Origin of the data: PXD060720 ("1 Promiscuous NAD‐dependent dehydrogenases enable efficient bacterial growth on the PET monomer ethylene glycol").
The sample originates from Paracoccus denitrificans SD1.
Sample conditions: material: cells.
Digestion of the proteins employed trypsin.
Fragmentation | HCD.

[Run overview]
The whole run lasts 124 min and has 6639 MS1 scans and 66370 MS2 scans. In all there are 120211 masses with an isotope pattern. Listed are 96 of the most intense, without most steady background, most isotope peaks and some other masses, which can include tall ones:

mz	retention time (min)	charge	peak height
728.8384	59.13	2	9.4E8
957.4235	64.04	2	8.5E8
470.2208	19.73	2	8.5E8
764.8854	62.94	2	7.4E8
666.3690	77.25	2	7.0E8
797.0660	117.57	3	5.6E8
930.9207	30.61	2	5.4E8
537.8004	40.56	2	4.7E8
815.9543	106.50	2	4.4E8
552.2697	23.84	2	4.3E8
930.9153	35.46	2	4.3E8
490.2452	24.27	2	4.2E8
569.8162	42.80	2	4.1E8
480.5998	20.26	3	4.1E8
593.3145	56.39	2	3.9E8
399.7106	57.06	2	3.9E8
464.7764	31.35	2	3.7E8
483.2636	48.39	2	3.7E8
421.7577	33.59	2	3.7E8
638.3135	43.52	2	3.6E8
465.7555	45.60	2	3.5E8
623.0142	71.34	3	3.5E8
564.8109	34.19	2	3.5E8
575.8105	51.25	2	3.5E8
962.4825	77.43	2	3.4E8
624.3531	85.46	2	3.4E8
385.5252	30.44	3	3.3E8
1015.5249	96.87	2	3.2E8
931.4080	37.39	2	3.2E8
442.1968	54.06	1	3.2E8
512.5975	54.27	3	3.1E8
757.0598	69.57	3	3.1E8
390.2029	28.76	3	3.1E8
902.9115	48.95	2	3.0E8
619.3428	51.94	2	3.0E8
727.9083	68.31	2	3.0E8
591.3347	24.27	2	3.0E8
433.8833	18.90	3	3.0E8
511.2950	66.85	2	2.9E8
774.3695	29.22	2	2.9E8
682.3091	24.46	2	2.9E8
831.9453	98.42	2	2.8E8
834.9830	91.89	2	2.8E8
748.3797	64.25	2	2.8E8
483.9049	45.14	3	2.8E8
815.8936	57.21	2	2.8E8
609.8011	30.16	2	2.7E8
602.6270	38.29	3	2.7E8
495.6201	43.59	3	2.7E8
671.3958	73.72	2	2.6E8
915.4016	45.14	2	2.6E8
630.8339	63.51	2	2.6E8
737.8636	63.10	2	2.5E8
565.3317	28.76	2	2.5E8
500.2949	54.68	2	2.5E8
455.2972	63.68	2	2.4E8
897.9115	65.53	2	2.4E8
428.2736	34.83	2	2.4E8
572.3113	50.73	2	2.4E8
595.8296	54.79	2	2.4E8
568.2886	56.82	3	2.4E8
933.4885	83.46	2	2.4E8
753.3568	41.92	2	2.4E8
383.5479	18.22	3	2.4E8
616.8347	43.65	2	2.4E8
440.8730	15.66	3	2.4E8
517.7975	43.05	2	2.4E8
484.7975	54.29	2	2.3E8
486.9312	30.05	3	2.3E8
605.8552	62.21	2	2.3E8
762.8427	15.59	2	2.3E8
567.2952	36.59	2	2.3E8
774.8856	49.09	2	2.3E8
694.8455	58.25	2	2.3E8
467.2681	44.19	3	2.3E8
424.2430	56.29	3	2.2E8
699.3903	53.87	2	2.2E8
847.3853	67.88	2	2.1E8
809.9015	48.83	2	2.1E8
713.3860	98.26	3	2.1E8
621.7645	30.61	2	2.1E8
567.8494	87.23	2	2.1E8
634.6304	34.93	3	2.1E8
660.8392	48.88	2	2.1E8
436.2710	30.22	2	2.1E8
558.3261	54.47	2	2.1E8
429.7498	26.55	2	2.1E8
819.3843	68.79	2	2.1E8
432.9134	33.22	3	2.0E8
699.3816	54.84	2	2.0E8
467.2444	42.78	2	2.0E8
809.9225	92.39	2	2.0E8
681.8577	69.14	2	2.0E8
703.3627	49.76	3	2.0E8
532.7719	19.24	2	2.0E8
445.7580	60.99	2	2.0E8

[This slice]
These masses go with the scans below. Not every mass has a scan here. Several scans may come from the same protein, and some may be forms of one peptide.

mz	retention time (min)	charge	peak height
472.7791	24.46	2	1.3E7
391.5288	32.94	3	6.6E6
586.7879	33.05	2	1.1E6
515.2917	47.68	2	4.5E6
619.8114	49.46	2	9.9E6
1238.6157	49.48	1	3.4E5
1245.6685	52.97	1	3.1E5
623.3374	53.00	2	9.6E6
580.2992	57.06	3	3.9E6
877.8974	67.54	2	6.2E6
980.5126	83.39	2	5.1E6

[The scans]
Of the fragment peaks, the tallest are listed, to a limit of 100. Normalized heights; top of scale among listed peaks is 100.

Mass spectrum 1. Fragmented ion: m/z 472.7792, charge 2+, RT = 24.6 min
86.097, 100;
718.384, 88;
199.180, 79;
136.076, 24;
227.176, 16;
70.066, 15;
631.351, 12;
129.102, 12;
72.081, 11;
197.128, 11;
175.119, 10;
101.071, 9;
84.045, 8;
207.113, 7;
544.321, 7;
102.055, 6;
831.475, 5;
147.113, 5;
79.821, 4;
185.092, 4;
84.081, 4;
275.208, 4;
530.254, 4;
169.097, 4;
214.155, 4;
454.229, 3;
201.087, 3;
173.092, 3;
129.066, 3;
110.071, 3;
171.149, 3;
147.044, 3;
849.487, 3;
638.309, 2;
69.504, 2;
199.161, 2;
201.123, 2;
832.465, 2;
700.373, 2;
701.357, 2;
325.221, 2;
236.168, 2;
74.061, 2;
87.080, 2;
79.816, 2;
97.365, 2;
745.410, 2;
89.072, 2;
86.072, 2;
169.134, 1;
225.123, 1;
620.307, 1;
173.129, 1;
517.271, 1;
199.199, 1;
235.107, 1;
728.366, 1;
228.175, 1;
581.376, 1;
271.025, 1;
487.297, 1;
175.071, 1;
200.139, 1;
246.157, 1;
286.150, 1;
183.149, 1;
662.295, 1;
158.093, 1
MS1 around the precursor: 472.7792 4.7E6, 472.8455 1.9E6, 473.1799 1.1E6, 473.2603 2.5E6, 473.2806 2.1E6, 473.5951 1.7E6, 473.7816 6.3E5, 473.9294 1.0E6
Assigned peaks:
m/z 175.12: y1 +R
m/z 487.30: y4 +AQL
m/z 544.32: y5 +G
m/z 631.35: y6 +S
m/z 718.38: y7 +S
m/z 831.48: y8 +I
m/z 227.18: b2 +LI
m/z 158.09: y1-NH3
m/z 700.37: y7-H2O
m/z 701.36: y7-NH3
m/z 199.18: a2
m/z 129.07: internal GA
m/z 173.13: internal IS-CO
m/z 175.07: internal SS
m/z 201.12: internal IS
m/z 84.05: immonium Q-NH3
m/z 86.10: immonium L/I
m/z 101.07: immonium Q
Peptide call: LISSGAQLR
Conf.: confident
Also possible: none in contention
Source protein: TRAP dicarboxylate transporter-DctP subunit (Pden_0193, A1AYG5)

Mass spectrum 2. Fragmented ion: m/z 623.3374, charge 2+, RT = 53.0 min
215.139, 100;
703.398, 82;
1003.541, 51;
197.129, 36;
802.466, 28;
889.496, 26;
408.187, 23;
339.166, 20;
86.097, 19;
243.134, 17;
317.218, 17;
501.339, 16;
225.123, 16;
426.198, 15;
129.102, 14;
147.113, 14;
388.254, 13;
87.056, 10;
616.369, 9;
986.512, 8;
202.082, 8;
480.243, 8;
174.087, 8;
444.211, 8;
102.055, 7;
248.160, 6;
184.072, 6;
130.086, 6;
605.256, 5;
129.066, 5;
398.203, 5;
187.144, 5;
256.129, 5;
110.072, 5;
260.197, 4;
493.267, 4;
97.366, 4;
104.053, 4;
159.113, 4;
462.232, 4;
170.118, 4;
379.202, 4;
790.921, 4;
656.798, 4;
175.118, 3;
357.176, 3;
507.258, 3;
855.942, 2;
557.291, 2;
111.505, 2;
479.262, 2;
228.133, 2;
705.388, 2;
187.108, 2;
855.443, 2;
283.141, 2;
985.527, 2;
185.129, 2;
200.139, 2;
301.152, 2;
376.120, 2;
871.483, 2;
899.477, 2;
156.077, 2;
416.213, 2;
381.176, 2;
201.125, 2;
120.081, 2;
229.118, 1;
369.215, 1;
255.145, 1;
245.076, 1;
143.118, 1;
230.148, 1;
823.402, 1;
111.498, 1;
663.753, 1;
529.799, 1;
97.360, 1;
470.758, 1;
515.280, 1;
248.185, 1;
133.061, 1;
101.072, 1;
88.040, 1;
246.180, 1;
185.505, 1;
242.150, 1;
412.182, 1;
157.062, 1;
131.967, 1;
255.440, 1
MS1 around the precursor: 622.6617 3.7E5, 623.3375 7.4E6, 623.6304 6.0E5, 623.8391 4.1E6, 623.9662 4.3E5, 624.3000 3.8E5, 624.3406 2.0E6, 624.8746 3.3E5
Assigned peaks:
m/z 147.11: y1 +K
m/z 260.20: y2 +L
m/z 317.22: y3 +G
m/z 388.25: y4 +A
m/z 501.34: y5 +L
m/z 616.37: y6 +D
m/z 703.40: y7 +S
m/z 802.47: y8 +V
m/z 889.50: y9 +S
m/z 1003.54: y10 +N
m/z 243.13: b2 +EI
m/z 357.18: b3 +N
m/z 444.21: b4 +S
m/z 129.10: y1-H2O
m/z 130.09: y1-NH3
m/z 871.48: y9-H2O
m/z 985.53: y10-H2O
m/z 986.51: y10-NH3
m/z 493.27: y10-H2O++
m/z 225.12: b2-H2O
m/z 339.17: b3-H2O
m/z 426.20: b4-H2O
m/z 102.06: a1
m/z 215.14: a2
m/z 416.21: a4
m/z 101.07: internal AG-CO
m/z 129.07: internal AG
m/z 159.11: internal SV-CO
m/z 174.09: internal NS-CO
m/z 184.07: internal NS-H2O
m/z 185.13: internal LA
m/z 187.11: internal SV
m/z 200.14: internal IN-CO
m/z 201.13: internal DL-CO
m/z 202.08: internal NS
m/z 228.13: internal IN
m/z 229.12: internal DL
m/z 242.15: internal LAG
m/z 283.14: internal NSV-H2O
m/z 301.15: internal NSV
m/z 86.10: immonium L/I
m/z 87.06: immonium N
m/z 88.04: immonium D
Peptide call: EINSVSDLAGLK
Conf.: confident
Also possible: none in contention
Source protein: TRAP dicarboxylate transporter-DctP subunit (Pden_0193, A1AYG5)

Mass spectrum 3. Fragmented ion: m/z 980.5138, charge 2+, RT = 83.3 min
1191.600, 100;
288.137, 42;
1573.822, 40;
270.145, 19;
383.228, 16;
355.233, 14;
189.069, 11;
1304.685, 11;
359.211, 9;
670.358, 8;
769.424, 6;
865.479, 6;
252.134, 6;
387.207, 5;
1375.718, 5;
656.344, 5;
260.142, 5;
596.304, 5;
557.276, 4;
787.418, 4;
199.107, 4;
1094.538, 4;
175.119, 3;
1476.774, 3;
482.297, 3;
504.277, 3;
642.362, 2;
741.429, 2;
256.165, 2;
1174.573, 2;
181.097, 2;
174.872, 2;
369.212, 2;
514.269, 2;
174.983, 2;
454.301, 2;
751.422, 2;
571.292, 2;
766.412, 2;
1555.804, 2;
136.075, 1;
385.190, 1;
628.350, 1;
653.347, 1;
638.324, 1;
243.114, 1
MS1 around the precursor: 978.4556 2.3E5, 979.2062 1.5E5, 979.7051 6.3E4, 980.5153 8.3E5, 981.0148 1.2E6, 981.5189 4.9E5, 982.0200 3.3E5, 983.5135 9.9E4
Assigned peaks:
m/z 175.12: y1 +R
m/z 504.28: y4 +SLE
m/z 766.41: y6 +YV
m/z 865.48: y7 +V
m/z 1094.54: y10 +GGD
m/z 1191.60: y11 +P
m/z 596.30: y11++
m/z 1304.69: y12 +I
m/z 1375.72: y13 +A
m/z 1476.77: y14 +T
m/z 1573.82: y15 +P
m/z 787.42: y15++
m/z 189.07: b2 +MG
m/z 288.14: b3 +V
m/z 387.21: b4 +V
m/z 656.34: b7 +PTA
m/z 769.42: b8 +I
m/z 1174.57: y11-NH3
m/z 1555.80: y15-H2O
m/z 751.42: b8-H2O
m/z 260.14: a3
m/z 359.21: a4
m/z 628.35: a7
m/z 741.43: a8
m/z 181.10: internal PT-H2O
m/z 199.11: internal PT
m/z 252.13: internal PTA-H2O
m/z 256.17: internal GVV
m/z 270.15: internal PTA
m/z 369.21: internal VPTA
m/z 383.23: internal PTAI
m/z 136.08: immonium Y
Peptide call: MGVVPTAIPGGDVYVSLER
Conf.: confident
Also possible: none in contention
Source protein: TRAP dicarboxylate transporter-DctP subunit (Pden_0193, A1AYG5)

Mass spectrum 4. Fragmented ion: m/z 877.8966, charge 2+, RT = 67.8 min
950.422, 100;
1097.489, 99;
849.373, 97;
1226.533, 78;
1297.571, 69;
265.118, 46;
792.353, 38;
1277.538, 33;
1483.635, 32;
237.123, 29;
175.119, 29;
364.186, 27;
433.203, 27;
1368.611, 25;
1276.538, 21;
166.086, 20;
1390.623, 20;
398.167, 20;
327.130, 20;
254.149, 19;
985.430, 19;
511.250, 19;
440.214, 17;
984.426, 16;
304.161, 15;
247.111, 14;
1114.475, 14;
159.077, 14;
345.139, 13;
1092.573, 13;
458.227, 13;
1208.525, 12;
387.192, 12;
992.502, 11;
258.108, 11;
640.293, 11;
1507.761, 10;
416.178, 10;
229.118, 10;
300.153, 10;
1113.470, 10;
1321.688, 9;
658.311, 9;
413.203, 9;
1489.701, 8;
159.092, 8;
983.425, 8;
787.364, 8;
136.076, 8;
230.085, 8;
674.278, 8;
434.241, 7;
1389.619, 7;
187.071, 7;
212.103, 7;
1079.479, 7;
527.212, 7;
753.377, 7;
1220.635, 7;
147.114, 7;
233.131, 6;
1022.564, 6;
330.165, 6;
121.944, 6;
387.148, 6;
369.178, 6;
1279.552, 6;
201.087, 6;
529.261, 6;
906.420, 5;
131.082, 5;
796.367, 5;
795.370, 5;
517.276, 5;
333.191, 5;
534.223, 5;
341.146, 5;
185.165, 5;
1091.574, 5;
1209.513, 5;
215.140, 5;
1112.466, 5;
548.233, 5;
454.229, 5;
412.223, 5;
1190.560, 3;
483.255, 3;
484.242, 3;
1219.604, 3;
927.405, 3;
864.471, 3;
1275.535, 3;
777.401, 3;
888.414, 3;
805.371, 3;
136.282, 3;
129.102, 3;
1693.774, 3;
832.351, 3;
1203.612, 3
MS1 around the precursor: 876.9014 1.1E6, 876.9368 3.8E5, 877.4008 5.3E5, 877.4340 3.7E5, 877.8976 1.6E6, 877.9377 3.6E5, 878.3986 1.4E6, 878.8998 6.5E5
Assigned peaks:
m/z 175.12: y1 +R
m/z 304.16: y2 +E
m/z 433.20: y3 +E
m/z 548.23: y4 +D
m/z 792.35: y6 +PF
m/z 849.37: y7 +G
m/z 950.42: y8 +T
m/z 1097.49: y9 +F
m/z 1226.53: y10 +E
m/z 1297.57: y11 +A
m/z 1368.61: y12 +A
m/z 1483.64: y13 +D
m/z 159.08: b2 +GT
m/z 387.19: b4 +ID
m/z 458.23: b5 +A
m/z 529.26: b6 +A
m/z 658.31: b7 +E
m/z 805.37: b8 +F
m/z 906.42: b9 +T
m/z 416.18: y3-NH3
m/z 832.35: y7-NH3
m/z 1079.48: y9-H2O
m/z 1208.53: y10-H2O
m/z 1209.51: y10-NH3
m/z 1279.55: y11-H2O
m/z 254.15: b3-H2O
m/z 369.18: b4-H2O
m/z 440.21: b5-H2O
m/z 511.25: b6-H2O
m/z 640.29: b7-H2O
m/z 787.36: b8-H2O
m/z 888.41: b9-H2O
m/z 131.08: a2
m/z 187.07: internal DA
m/z 201.09: internal AE
m/z 215.14: internal TI
m/z 229.12: internal ID
m/z 258.11: internal DAA
m/z 300.15: internal IDA
m/z 330.17: internal TID
m/z 387.15: internal DAAE
Peptide call: GTIDAAEFTGPFDEER
Conf.: confident
Also possible: none in contention
Source protein: TRAP dicarboxylate transporter-DctP subunit (Pden_0193, A1AYG5)

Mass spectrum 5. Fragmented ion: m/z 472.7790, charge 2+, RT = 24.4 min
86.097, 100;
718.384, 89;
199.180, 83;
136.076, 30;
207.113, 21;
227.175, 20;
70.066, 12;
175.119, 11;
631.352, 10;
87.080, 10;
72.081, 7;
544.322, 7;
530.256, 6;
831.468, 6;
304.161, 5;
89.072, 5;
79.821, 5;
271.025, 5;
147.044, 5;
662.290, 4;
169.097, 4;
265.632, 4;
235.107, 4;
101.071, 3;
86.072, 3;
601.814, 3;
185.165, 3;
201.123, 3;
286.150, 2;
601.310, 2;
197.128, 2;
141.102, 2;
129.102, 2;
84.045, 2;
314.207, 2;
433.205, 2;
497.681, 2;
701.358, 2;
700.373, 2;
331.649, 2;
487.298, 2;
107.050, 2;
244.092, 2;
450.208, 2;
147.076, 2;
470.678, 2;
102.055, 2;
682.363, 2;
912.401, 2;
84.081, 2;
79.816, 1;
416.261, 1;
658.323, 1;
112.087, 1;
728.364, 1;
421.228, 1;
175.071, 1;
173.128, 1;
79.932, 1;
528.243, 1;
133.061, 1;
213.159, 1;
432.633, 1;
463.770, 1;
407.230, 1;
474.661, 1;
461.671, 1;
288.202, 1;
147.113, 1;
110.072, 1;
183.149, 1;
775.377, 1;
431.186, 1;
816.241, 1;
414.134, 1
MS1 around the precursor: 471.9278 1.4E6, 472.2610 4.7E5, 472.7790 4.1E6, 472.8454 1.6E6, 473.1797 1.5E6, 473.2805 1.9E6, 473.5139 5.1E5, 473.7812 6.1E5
Same precursor as scan 1 and at about the same time. Shared peaks include scan 1's b2, y1, y4, y5, y6, y7 and y8.
Assigned peaks:
m/z 175.12: y1 +R
m/z 288.20: y2 +L
m/z 416.26: y3 +Q
m/z 487.30: y4 +A
m/z 544.32: y5 +G
m/z 631.35: y6 +S
m/z 718.38: y7 +S
m/z 831.47: y8 +I
m/z 227.18: b2 +LI
m/z 314.21: b3 +S
m/z 700.37: y7-H2O
m/z 701.36: y7-NH3
m/z 407.23: y8-H2O++
m/z 199.18: a2
m/z 463.77: parent-H2O++
m/z 147.08: internal SS-CO
m/z 173.13: internal IS-CO
m/z 175.07: internal SS
m/z 201.12: internal IS
m/z 84.05: immonium Q-NH3
m/z 86.10: immonium L/I
m/z 101.07: immonium Q
m/z 112.09: immonium R-NH3
Peptide call: LISSGAQLR
Conf.: confident
Also possible: none in contention
Source protein: TRAP dicarboxylate transporter-DctP subunit (Pden_0193, A1AYG5)

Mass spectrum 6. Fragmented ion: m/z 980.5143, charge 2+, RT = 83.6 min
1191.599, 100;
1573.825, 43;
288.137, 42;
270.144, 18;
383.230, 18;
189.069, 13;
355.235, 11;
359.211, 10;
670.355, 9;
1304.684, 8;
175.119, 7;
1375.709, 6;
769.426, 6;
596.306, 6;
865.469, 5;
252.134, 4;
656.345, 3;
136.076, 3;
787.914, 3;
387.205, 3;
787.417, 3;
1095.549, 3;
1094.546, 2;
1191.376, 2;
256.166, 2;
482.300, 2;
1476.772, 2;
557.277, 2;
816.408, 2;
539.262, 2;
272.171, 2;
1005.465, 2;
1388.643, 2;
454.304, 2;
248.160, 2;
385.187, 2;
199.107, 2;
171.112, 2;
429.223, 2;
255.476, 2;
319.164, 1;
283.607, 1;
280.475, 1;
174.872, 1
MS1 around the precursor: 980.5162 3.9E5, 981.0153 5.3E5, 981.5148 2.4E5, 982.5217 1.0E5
The same precursor as scan 3 and at about the same time. Recurring here: scan 3's y10, y11, y11++, y12, y13, y14, y15 and y15++.
Assigned peaks:
m/z 175.12: y1 +R
m/z 865.47: y7
m/z 1094.55: y10 +GGD
m/z 1191.60: y11 +P
m/z 596.31: y11++
m/z 1304.68: y12 +I
m/z 1375.71: y13 +A
m/z 1476.77: y14 +T
m/z 1573.83: y15 +P
m/z 787.42: y15++
m/z 189.07: b2 +MG
m/z 288.14: b3 +V
m/z 387.21: b4 +V
m/z 656.35: b7 +PTA
m/z 769.43: b8 +I
m/z 1095.55: b12
m/z 539.26: y10-NH3++
m/z 359.21: a4
m/z 171.11: internal PT-CO
m/z 199.11: internal PT
m/z 252.13: internal PTA-H2O
m/z 256.17: internal GVV
m/z 270.14: internal PTA
m/z 383.23: internal PTAI
m/z 136.08: immonium Y
m/z 787.91: y15++ isotope
Peptide call: MGVVPTAIPGGDVYVSLER
Conf.: confident
Also possible: none in contention
Source protein: TRAP dicarboxylate transporter-DctP subunit (Pden_0193, A1AYG5)

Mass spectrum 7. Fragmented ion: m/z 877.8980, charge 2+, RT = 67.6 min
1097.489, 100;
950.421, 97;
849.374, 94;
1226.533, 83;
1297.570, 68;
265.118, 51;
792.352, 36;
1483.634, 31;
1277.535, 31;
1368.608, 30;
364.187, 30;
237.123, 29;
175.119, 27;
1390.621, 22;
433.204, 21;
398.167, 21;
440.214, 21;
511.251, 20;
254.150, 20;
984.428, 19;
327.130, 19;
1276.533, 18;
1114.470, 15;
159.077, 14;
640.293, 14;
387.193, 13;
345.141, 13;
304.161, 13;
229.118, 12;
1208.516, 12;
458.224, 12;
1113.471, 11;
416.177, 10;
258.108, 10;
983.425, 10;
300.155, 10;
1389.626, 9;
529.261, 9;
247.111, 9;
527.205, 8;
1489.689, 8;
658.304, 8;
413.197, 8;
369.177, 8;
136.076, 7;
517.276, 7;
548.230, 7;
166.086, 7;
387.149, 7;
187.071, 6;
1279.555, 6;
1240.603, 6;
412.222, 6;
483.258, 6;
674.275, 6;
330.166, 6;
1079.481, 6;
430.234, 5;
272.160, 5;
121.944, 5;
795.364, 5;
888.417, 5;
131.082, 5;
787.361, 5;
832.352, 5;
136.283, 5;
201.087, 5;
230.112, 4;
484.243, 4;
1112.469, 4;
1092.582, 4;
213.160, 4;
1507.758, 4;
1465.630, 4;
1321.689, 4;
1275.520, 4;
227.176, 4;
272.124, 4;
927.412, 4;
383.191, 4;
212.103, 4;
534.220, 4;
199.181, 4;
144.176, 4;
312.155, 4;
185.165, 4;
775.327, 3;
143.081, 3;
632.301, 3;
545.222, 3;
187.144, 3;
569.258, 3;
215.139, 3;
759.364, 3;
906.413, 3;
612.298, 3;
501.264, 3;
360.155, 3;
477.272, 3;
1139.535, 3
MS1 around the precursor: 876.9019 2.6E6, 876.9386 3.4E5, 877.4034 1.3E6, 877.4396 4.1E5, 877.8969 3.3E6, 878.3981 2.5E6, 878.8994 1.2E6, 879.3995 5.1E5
The same precursor as scan 4 and at about the same time. The peaks in common include that scan's y6, y7, y8, y9, y10, y11, y12 and y13.
Assigned peaks:
m/z 175.12: y1 +R
m/z 304.16: y2 +E
m/z 433.20: y3 +E
m/z 548.23: y4 +D
m/z 792.35: y6 +PF
m/z 849.37: y7 +G
m/z 950.42: y8 +T
m/z 1097.49: y9 +F
m/z 1226.53: y10 +E
m/z 1297.57: y11 +A
m/z 1368.61: y12 +A
m/z 1483.63: y13 +D
m/z 159.08: b2 +GT
m/z 272.16: b3 +I
m/z 458.22: b5 +DA
m/z 529.26: b6 +A
m/z 658.30: b7 +E
m/z 906.41: b9 +FT
m/z 416.18: y3-NH3
m/z 775.33: y6-NH3
m/z 832.35: y7-NH3
m/z 1079.48: y9-H2O
m/z 1208.52: y10-H2O
m/z 1279.56: y11-H2O
m/z 1465.63: y13-H2O
m/z 254.15: b3-H2O
m/z 369.18: b4-H2O
m/z 440.21: b5-H2O
m/z 511.25: b6-H2O
m/z 640.29: b7-H2O
m/z 787.36: b8-H2O
m/z 888.42: b9-H2O
m/z 131.08: a2
m/z 501.26: a6
m/z 143.08: internal AA
m/z 187.07: internal DA
m/z 187.14: internal TI-CO
m/z 201.09: internal AE
m/z 215.14: internal TI
m/z 229.12: internal ID
m/z 258.11: internal DAA
m/z 272.12: internal AAE
m/z 300.16: internal IDA
m/z 312.16: internal TID-H2O
m/z 330.17: internal TID
m/z 360.16: internal PFD
m/z 387.15: internal DAAE
Peptide call: GTIDAAEFTGPFDEER
Conf.: confident
Also possible: none in contention
Source protein: TRAP dicarboxylate transporter-DctP subunit (Pden_0193, A1AYG5)

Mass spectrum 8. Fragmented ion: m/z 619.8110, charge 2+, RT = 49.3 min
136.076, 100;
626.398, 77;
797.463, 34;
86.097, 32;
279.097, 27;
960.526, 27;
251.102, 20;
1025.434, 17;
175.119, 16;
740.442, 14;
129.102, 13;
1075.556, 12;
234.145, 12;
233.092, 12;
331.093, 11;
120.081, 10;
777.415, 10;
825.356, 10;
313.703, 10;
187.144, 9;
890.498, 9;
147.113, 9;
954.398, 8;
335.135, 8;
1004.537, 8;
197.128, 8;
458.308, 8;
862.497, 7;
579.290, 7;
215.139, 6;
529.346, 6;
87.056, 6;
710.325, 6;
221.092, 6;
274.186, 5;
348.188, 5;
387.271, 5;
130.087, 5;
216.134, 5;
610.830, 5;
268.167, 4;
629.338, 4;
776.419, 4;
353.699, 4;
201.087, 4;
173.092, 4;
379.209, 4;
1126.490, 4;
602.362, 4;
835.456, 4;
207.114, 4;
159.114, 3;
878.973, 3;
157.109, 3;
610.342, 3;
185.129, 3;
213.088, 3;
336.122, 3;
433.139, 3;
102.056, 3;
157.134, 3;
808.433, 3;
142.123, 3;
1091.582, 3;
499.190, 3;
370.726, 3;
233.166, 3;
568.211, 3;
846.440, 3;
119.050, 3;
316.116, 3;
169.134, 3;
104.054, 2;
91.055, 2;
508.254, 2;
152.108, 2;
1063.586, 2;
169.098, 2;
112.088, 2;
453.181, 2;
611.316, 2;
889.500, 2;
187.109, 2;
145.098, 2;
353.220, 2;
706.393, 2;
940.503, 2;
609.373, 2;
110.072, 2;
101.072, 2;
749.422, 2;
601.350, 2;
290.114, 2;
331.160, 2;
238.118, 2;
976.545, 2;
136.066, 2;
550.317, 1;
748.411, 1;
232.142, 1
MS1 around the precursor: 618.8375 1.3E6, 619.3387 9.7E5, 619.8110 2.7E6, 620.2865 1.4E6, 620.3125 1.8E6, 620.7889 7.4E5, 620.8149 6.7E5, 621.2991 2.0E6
Assigned peaks:
m/z 175.12: y1 +R
m/z 274.19: y2 +V
m/z 387.27: y3 +L
m/z 458.31: y4 +A
m/z 529.35: y5 +A
m/z 626.40: y6 +P
m/z 313.70: y6++
m/z 740.44: y7 +N
m/z 370.73: y7++
m/z 797.46: y8 +G
m/z 960.53: y9 +Y
m/z 1075.56: y10 +D
m/z 279.10: b2 +YD
m/z 157.11: y1-H2O
m/z 609.37: y6-NH3
m/z 251.10: a2
m/z 157.13: internal AL-CO
m/z 169.10: internal PA
m/z 185.13: internal AL
m/z 221.09: internal YG
m/z 335.14: internal YGN
m/z 336.12: internal DYG
m/z 353.22: internal PAAL
m/z 86.10: immonium L/I
m/z 87.06: immonium N
m/z 112.09: immonium R-NH3
m/z 136.08: immonium Y
Peptide call: YDYGNPAALVR
Conf.: confident
Also possible: none in contention
Source protein: TRAP dicarboxylate transporter-DctP subunit (Pden_0193, A1AYG5)

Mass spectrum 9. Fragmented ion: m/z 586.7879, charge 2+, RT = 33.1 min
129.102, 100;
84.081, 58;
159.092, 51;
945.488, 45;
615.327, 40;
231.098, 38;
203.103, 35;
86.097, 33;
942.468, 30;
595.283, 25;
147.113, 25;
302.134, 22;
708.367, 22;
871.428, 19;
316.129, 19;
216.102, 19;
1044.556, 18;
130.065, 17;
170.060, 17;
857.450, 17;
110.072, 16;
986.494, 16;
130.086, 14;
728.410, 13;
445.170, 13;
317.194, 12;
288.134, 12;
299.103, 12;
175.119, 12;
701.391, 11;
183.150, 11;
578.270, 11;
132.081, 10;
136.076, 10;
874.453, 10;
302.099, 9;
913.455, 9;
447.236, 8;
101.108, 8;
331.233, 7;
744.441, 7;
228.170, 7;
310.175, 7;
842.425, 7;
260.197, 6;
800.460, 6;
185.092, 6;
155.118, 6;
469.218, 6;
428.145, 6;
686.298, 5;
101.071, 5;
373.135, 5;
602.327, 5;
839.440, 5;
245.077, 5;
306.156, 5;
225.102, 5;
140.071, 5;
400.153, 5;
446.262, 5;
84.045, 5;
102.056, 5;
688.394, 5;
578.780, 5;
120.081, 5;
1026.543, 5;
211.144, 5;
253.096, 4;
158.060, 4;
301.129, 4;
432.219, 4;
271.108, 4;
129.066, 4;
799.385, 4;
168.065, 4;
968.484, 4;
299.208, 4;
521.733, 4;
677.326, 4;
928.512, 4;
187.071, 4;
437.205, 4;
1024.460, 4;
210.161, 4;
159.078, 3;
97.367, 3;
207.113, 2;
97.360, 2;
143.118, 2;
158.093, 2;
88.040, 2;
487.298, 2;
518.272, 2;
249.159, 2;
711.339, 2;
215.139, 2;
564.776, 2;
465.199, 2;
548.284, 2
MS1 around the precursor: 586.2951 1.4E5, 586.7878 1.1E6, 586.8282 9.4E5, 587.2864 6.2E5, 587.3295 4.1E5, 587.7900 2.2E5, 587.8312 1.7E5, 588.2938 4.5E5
Assigned peaks:
m/z 147.11: y1 +K
m/z 310.18: y2 +Y
m/z 447.24: y3 +H
m/z 518.27: y4 +A
m/z 615.33: y5 +P
m/z 728.41: y6 +L
m/z 857.45: y7 +E
m/z 986.49: y8 +E
m/z 316.13: b2 +WE
m/z 445.17: b3 +E
m/z 129.10: y1-H2O
m/z 130.09: y1-NH3
m/z 839.44: y7-H2O
m/z 968.48: y8-H2O
m/z 288.13: a2
m/z 306.16: internal PAH
m/z 469.22: internal PAHY
m/z 84.05: immonium E-H2O
m/z 84.08: immonium K-NH3
m/z 86.10: immonium L/I
m/z 101.11: immonium K
m/z 102.06: immonium E
m/z 110.07: immonium H
m/z 136.08: immonium Y
m/z 159.09: immonium W
Peptide call: WEELPAHYK
Conf.: confident
Also possible: none in contention
Source protein: TRAP dicarboxylate transporter-DctP subunit (Pden_0193, A1AYG5)
Another precursor seems to contribute: KVAGELEDAIK, charge 2, m/z 586.83; its peaks: b2 228.17, y2 260.20, b3 299.21, y3 331.23, y4 446.26, b8 842.43, y8 874.45, y9 945.49, b10 1026.54, y10 1044.56

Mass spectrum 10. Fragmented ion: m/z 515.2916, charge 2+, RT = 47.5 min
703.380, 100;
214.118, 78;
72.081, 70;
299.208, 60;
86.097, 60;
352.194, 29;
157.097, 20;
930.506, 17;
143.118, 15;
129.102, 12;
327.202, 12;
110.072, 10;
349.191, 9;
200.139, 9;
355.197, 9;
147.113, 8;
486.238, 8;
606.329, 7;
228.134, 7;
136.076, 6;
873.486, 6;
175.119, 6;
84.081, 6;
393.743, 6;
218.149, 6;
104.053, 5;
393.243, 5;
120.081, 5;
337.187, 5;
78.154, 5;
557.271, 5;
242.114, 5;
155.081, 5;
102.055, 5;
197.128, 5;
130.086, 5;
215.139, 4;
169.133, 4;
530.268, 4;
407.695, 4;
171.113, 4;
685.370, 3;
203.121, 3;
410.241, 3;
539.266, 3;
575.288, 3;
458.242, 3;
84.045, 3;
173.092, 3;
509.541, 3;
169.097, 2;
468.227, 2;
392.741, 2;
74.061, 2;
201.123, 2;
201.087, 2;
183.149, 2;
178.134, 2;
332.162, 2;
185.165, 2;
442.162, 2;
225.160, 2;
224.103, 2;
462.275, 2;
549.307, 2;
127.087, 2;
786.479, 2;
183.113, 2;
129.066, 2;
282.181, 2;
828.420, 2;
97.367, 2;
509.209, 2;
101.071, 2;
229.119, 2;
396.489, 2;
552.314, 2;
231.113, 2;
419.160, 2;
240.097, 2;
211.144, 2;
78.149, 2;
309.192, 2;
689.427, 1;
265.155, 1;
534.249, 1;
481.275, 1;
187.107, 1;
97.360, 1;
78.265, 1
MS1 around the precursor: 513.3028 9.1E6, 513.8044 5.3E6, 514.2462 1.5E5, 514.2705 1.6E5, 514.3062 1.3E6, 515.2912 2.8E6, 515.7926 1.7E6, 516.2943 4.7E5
Assigned peaks:
m/z 147.11: y1 +K
m/z 218.15: y2 +A
m/z 349.19: y3 +M
m/z 462.28: y4 +I
m/z 549.31: y5 +S
m/z 606.33: y6 +G
m/z 703.38: y7 +P
m/z 352.19: y7++
m/z 873.49: y9 +GL
m/z 930.51: y10 +G
m/z 157.10: b2 +VG
m/z 214.12: b3 +G
m/z 327.20: b4 +L
m/z 481.28: b6 +PG
m/z 130.09: y1-NH3
m/z 200.14: y2-H2O
m/z 201.12: y2-NH3
m/z 332.16: y3-NH3
m/z 685.37: y7-H2O
m/z 309.19: b4-H2O
m/z 129.10: a2
m/z 299.21: a4
m/z 127.09: internal PG-CO
m/z 143.12: internal GL-CO
m/z 155.08: internal PG
m/z 171.11: internal GL
m/z 183.15: internal LP-CO
m/z 211.14: internal LP
m/z 224.10: internal PGS-H2O
m/z 228.13: internal GGL
m/z 242.11: internal PGS
m/z 355.20: internal LPGS
m/z 486.24: internal PGSIM
m/z 557.27: internal PGSIMA
m/z 72.08: immonium V
m/z 84.08: immonium K-NH3
m/z 86.10: immonium L/I
m/z 104.05: immonium M
Peptide call: VGGLPGSIMAK
Conf.: confident
Also possible: none in contention
Source protein: TRAP dicarboxylate transporter-DctP subunit (Pden_0193, A1AYG5)

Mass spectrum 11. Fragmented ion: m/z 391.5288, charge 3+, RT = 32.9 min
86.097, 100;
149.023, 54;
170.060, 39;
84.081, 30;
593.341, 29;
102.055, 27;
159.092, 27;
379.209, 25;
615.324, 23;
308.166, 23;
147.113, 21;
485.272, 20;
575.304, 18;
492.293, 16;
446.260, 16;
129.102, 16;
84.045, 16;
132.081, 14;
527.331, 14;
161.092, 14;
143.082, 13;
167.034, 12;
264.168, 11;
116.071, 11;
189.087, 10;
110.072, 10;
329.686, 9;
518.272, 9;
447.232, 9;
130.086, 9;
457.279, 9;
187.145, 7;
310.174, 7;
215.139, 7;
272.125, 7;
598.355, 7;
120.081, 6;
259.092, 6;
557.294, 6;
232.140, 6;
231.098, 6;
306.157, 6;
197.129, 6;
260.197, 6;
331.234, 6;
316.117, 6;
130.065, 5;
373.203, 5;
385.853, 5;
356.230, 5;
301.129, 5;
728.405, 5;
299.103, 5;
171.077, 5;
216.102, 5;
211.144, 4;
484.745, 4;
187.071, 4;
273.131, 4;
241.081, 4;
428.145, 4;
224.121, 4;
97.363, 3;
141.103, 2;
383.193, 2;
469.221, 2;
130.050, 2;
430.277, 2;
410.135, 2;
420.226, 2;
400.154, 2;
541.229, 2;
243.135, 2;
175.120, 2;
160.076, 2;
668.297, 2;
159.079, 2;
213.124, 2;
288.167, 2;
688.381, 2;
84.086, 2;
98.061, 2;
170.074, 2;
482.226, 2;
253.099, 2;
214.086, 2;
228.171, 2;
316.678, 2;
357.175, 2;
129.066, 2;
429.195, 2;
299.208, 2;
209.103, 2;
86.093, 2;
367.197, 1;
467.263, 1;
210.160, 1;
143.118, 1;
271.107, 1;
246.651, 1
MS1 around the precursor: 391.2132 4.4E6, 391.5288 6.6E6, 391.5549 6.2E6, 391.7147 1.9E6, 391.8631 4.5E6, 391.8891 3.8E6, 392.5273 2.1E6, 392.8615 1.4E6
The same neutral mass as scan 9, in a different charge state and at about the same time. Recurring here: scan 9's y1, y2, y3, y4, y5 and y6.
Assigned peaks:
m/z 147.11: y1 +K
m/z 310.17: y2 +Y
m/z 447.23: y3 +H
m/z 224.12: y3++
m/z 518.27: y4 +A
m/z 615.32: y5 +P
m/z 308.17: y5++
m/z 728.41: y6 +L
m/z 129.10: y1-H2O
m/z 130.09: y1-NH3
m/z 420.23: y7-H2O++
m/z 484.75: y8-H2O++
m/z 385.85: parent-NH3+++
m/z 306.16: internal PAH
m/z 469.22: internal PAHY
m/z 84.05: immonium E-H2O
m/z 84.08: immonium K-NH3
m/z 86.10: immonium L/I
m/z 102.06: immonium E
m/z 110.07: immonium H
m/z 159.09: immonium W
Peptide call: WEELPAHYK
Conf.: confident
Also possible: none in contention
Source protein: TRAP dicarboxylate transporter-DctP subunit (Pden_0193, A1AYG5)
Another precursor seems to contribute: KVAGELEDAIK, charge 3, m/z 391.55; its peaks: b2 228.17, y2 260.20, b3 299.21, y3 331.23, b4 356.23, y4 446.26, b5 485.27, y5 575.30, b6 598.36

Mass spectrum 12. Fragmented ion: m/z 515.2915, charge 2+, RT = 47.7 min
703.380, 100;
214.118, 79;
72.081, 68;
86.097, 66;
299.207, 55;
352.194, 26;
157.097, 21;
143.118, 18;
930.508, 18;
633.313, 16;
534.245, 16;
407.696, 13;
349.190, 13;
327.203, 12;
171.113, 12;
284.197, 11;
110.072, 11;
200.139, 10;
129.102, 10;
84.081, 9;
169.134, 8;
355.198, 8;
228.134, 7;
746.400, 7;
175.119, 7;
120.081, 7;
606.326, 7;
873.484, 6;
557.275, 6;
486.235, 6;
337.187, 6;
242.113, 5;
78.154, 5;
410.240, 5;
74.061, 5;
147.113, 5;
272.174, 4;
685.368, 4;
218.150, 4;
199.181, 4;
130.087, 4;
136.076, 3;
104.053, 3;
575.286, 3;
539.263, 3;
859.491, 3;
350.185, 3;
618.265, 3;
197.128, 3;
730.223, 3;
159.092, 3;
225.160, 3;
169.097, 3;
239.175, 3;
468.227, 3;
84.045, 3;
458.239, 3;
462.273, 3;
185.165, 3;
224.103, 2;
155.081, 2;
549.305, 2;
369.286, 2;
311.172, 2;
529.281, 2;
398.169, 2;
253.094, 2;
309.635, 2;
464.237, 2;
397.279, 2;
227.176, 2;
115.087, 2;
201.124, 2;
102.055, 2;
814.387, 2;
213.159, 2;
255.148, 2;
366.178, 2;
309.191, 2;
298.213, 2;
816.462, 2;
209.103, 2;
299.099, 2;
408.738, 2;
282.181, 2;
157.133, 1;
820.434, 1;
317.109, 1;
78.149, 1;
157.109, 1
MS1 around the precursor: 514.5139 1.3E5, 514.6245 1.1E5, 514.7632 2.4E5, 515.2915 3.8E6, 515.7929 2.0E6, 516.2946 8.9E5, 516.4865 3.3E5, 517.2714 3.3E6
The same precursor as scan 10 and at about the same time. Shared peaks include that scan's y3, y4, y5, y6, y7, y7++, y9 and y10.
Assigned peaks:
m/z 147.11: y1 +K
m/z 218.15: y2 +A
m/z 349.19: y3 +M
m/z 462.27: y4 +I
m/z 549.31: y5 +S
m/z 606.33: y6 +G
m/z 703.38: y7 +P
m/z 352.19: y7++
m/z 816.46: y8 +L
m/z 408.74: y8++
m/z 873.48: y9 +G
m/z 930.51: y10 +G
m/z 157.10: b2 +VG
m/z 214.12: b3 +G
m/z 327.20: b4 +L
m/z 130.09: y1-NH3
m/z 200.14: y2-H2O
m/z 201.12: y2-NH3
m/z 685.37: y7-H2O
m/z 309.19: b4-H2O
m/z 129.10: a2
m/z 299.21: a4
m/z 143.12: internal GL-CO
m/z 155.08: internal PG
m/z 171.11: internal GL
m/z 224.10: internal PGS-H2O
m/z 228.13: internal GGL
m/z 242.11: internal PGS
m/z 355.20: internal LPGS
m/z 486.24: internal PGSIM
m/z 557.28: internal PGSIMA
m/z 72.08: immonium V
m/z 84.08: immonium K-NH3
m/z 86.10: immonium L/I
m/z 104.05: immonium M
Peptide call: VGGLPGSIMAK
Conf.: confident
Also possible: none in contention
Source protein: TRAP dicarboxylate transporter-DctP subunit (Pden_0193, A1AYG5)

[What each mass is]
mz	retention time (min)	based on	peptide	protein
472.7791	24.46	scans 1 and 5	LISSGAQLR	TRAP dicarboxylate transporter-DctP subunit (A1AYG5)
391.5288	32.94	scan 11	WEELPAHYK	TRAP dicarboxylate transporter-DctP subunit (A1AYG5)
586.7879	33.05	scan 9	WEELPAHYK	TRAP dicarboxylate transporter-DctP subunit (A1AYG5)
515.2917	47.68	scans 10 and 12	VGGLPGSIMAK	TRAP dicarboxylate transporter-DctP subunit (A1AYG5)
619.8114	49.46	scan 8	YDYGNPAALVR	TRAP dicarboxylate transporter-DctP subunit (A1AYG5)
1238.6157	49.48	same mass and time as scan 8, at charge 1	YDYGNPAALVR	TRAP dicarboxylate transporter-DctP subunit (A1AYG5)
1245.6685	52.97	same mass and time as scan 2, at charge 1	EINSVSDLAGLK	TRAP dicarboxylate transporter-DctP subunit (A1AYG5)
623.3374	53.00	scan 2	EINSVSDLAGLK	TRAP dicarboxylate transporter-DctP subunit (A1AYG5)
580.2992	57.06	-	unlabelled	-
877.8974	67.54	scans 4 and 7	GTIDAAEFTGPFDEER	TRAP dicarboxylate transporter-DctP subunit (A1AYG5)
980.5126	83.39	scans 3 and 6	MGVVPTAIPGGDVYVSLER	TRAP dicarboxylate transporter-DctP subunit (A1AYG5)

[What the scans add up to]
- Scans 1, 2, 3, 4, 5, 6, 7, 8, 9, 10, 11 and 12: 7 peptides of TRAP dicarboxylate transporter-DctP subunit (Pden_0193, A1AYG5). These scans cover residues 163-174, 177-222, 253-261 and 279-298 of its 362 residues.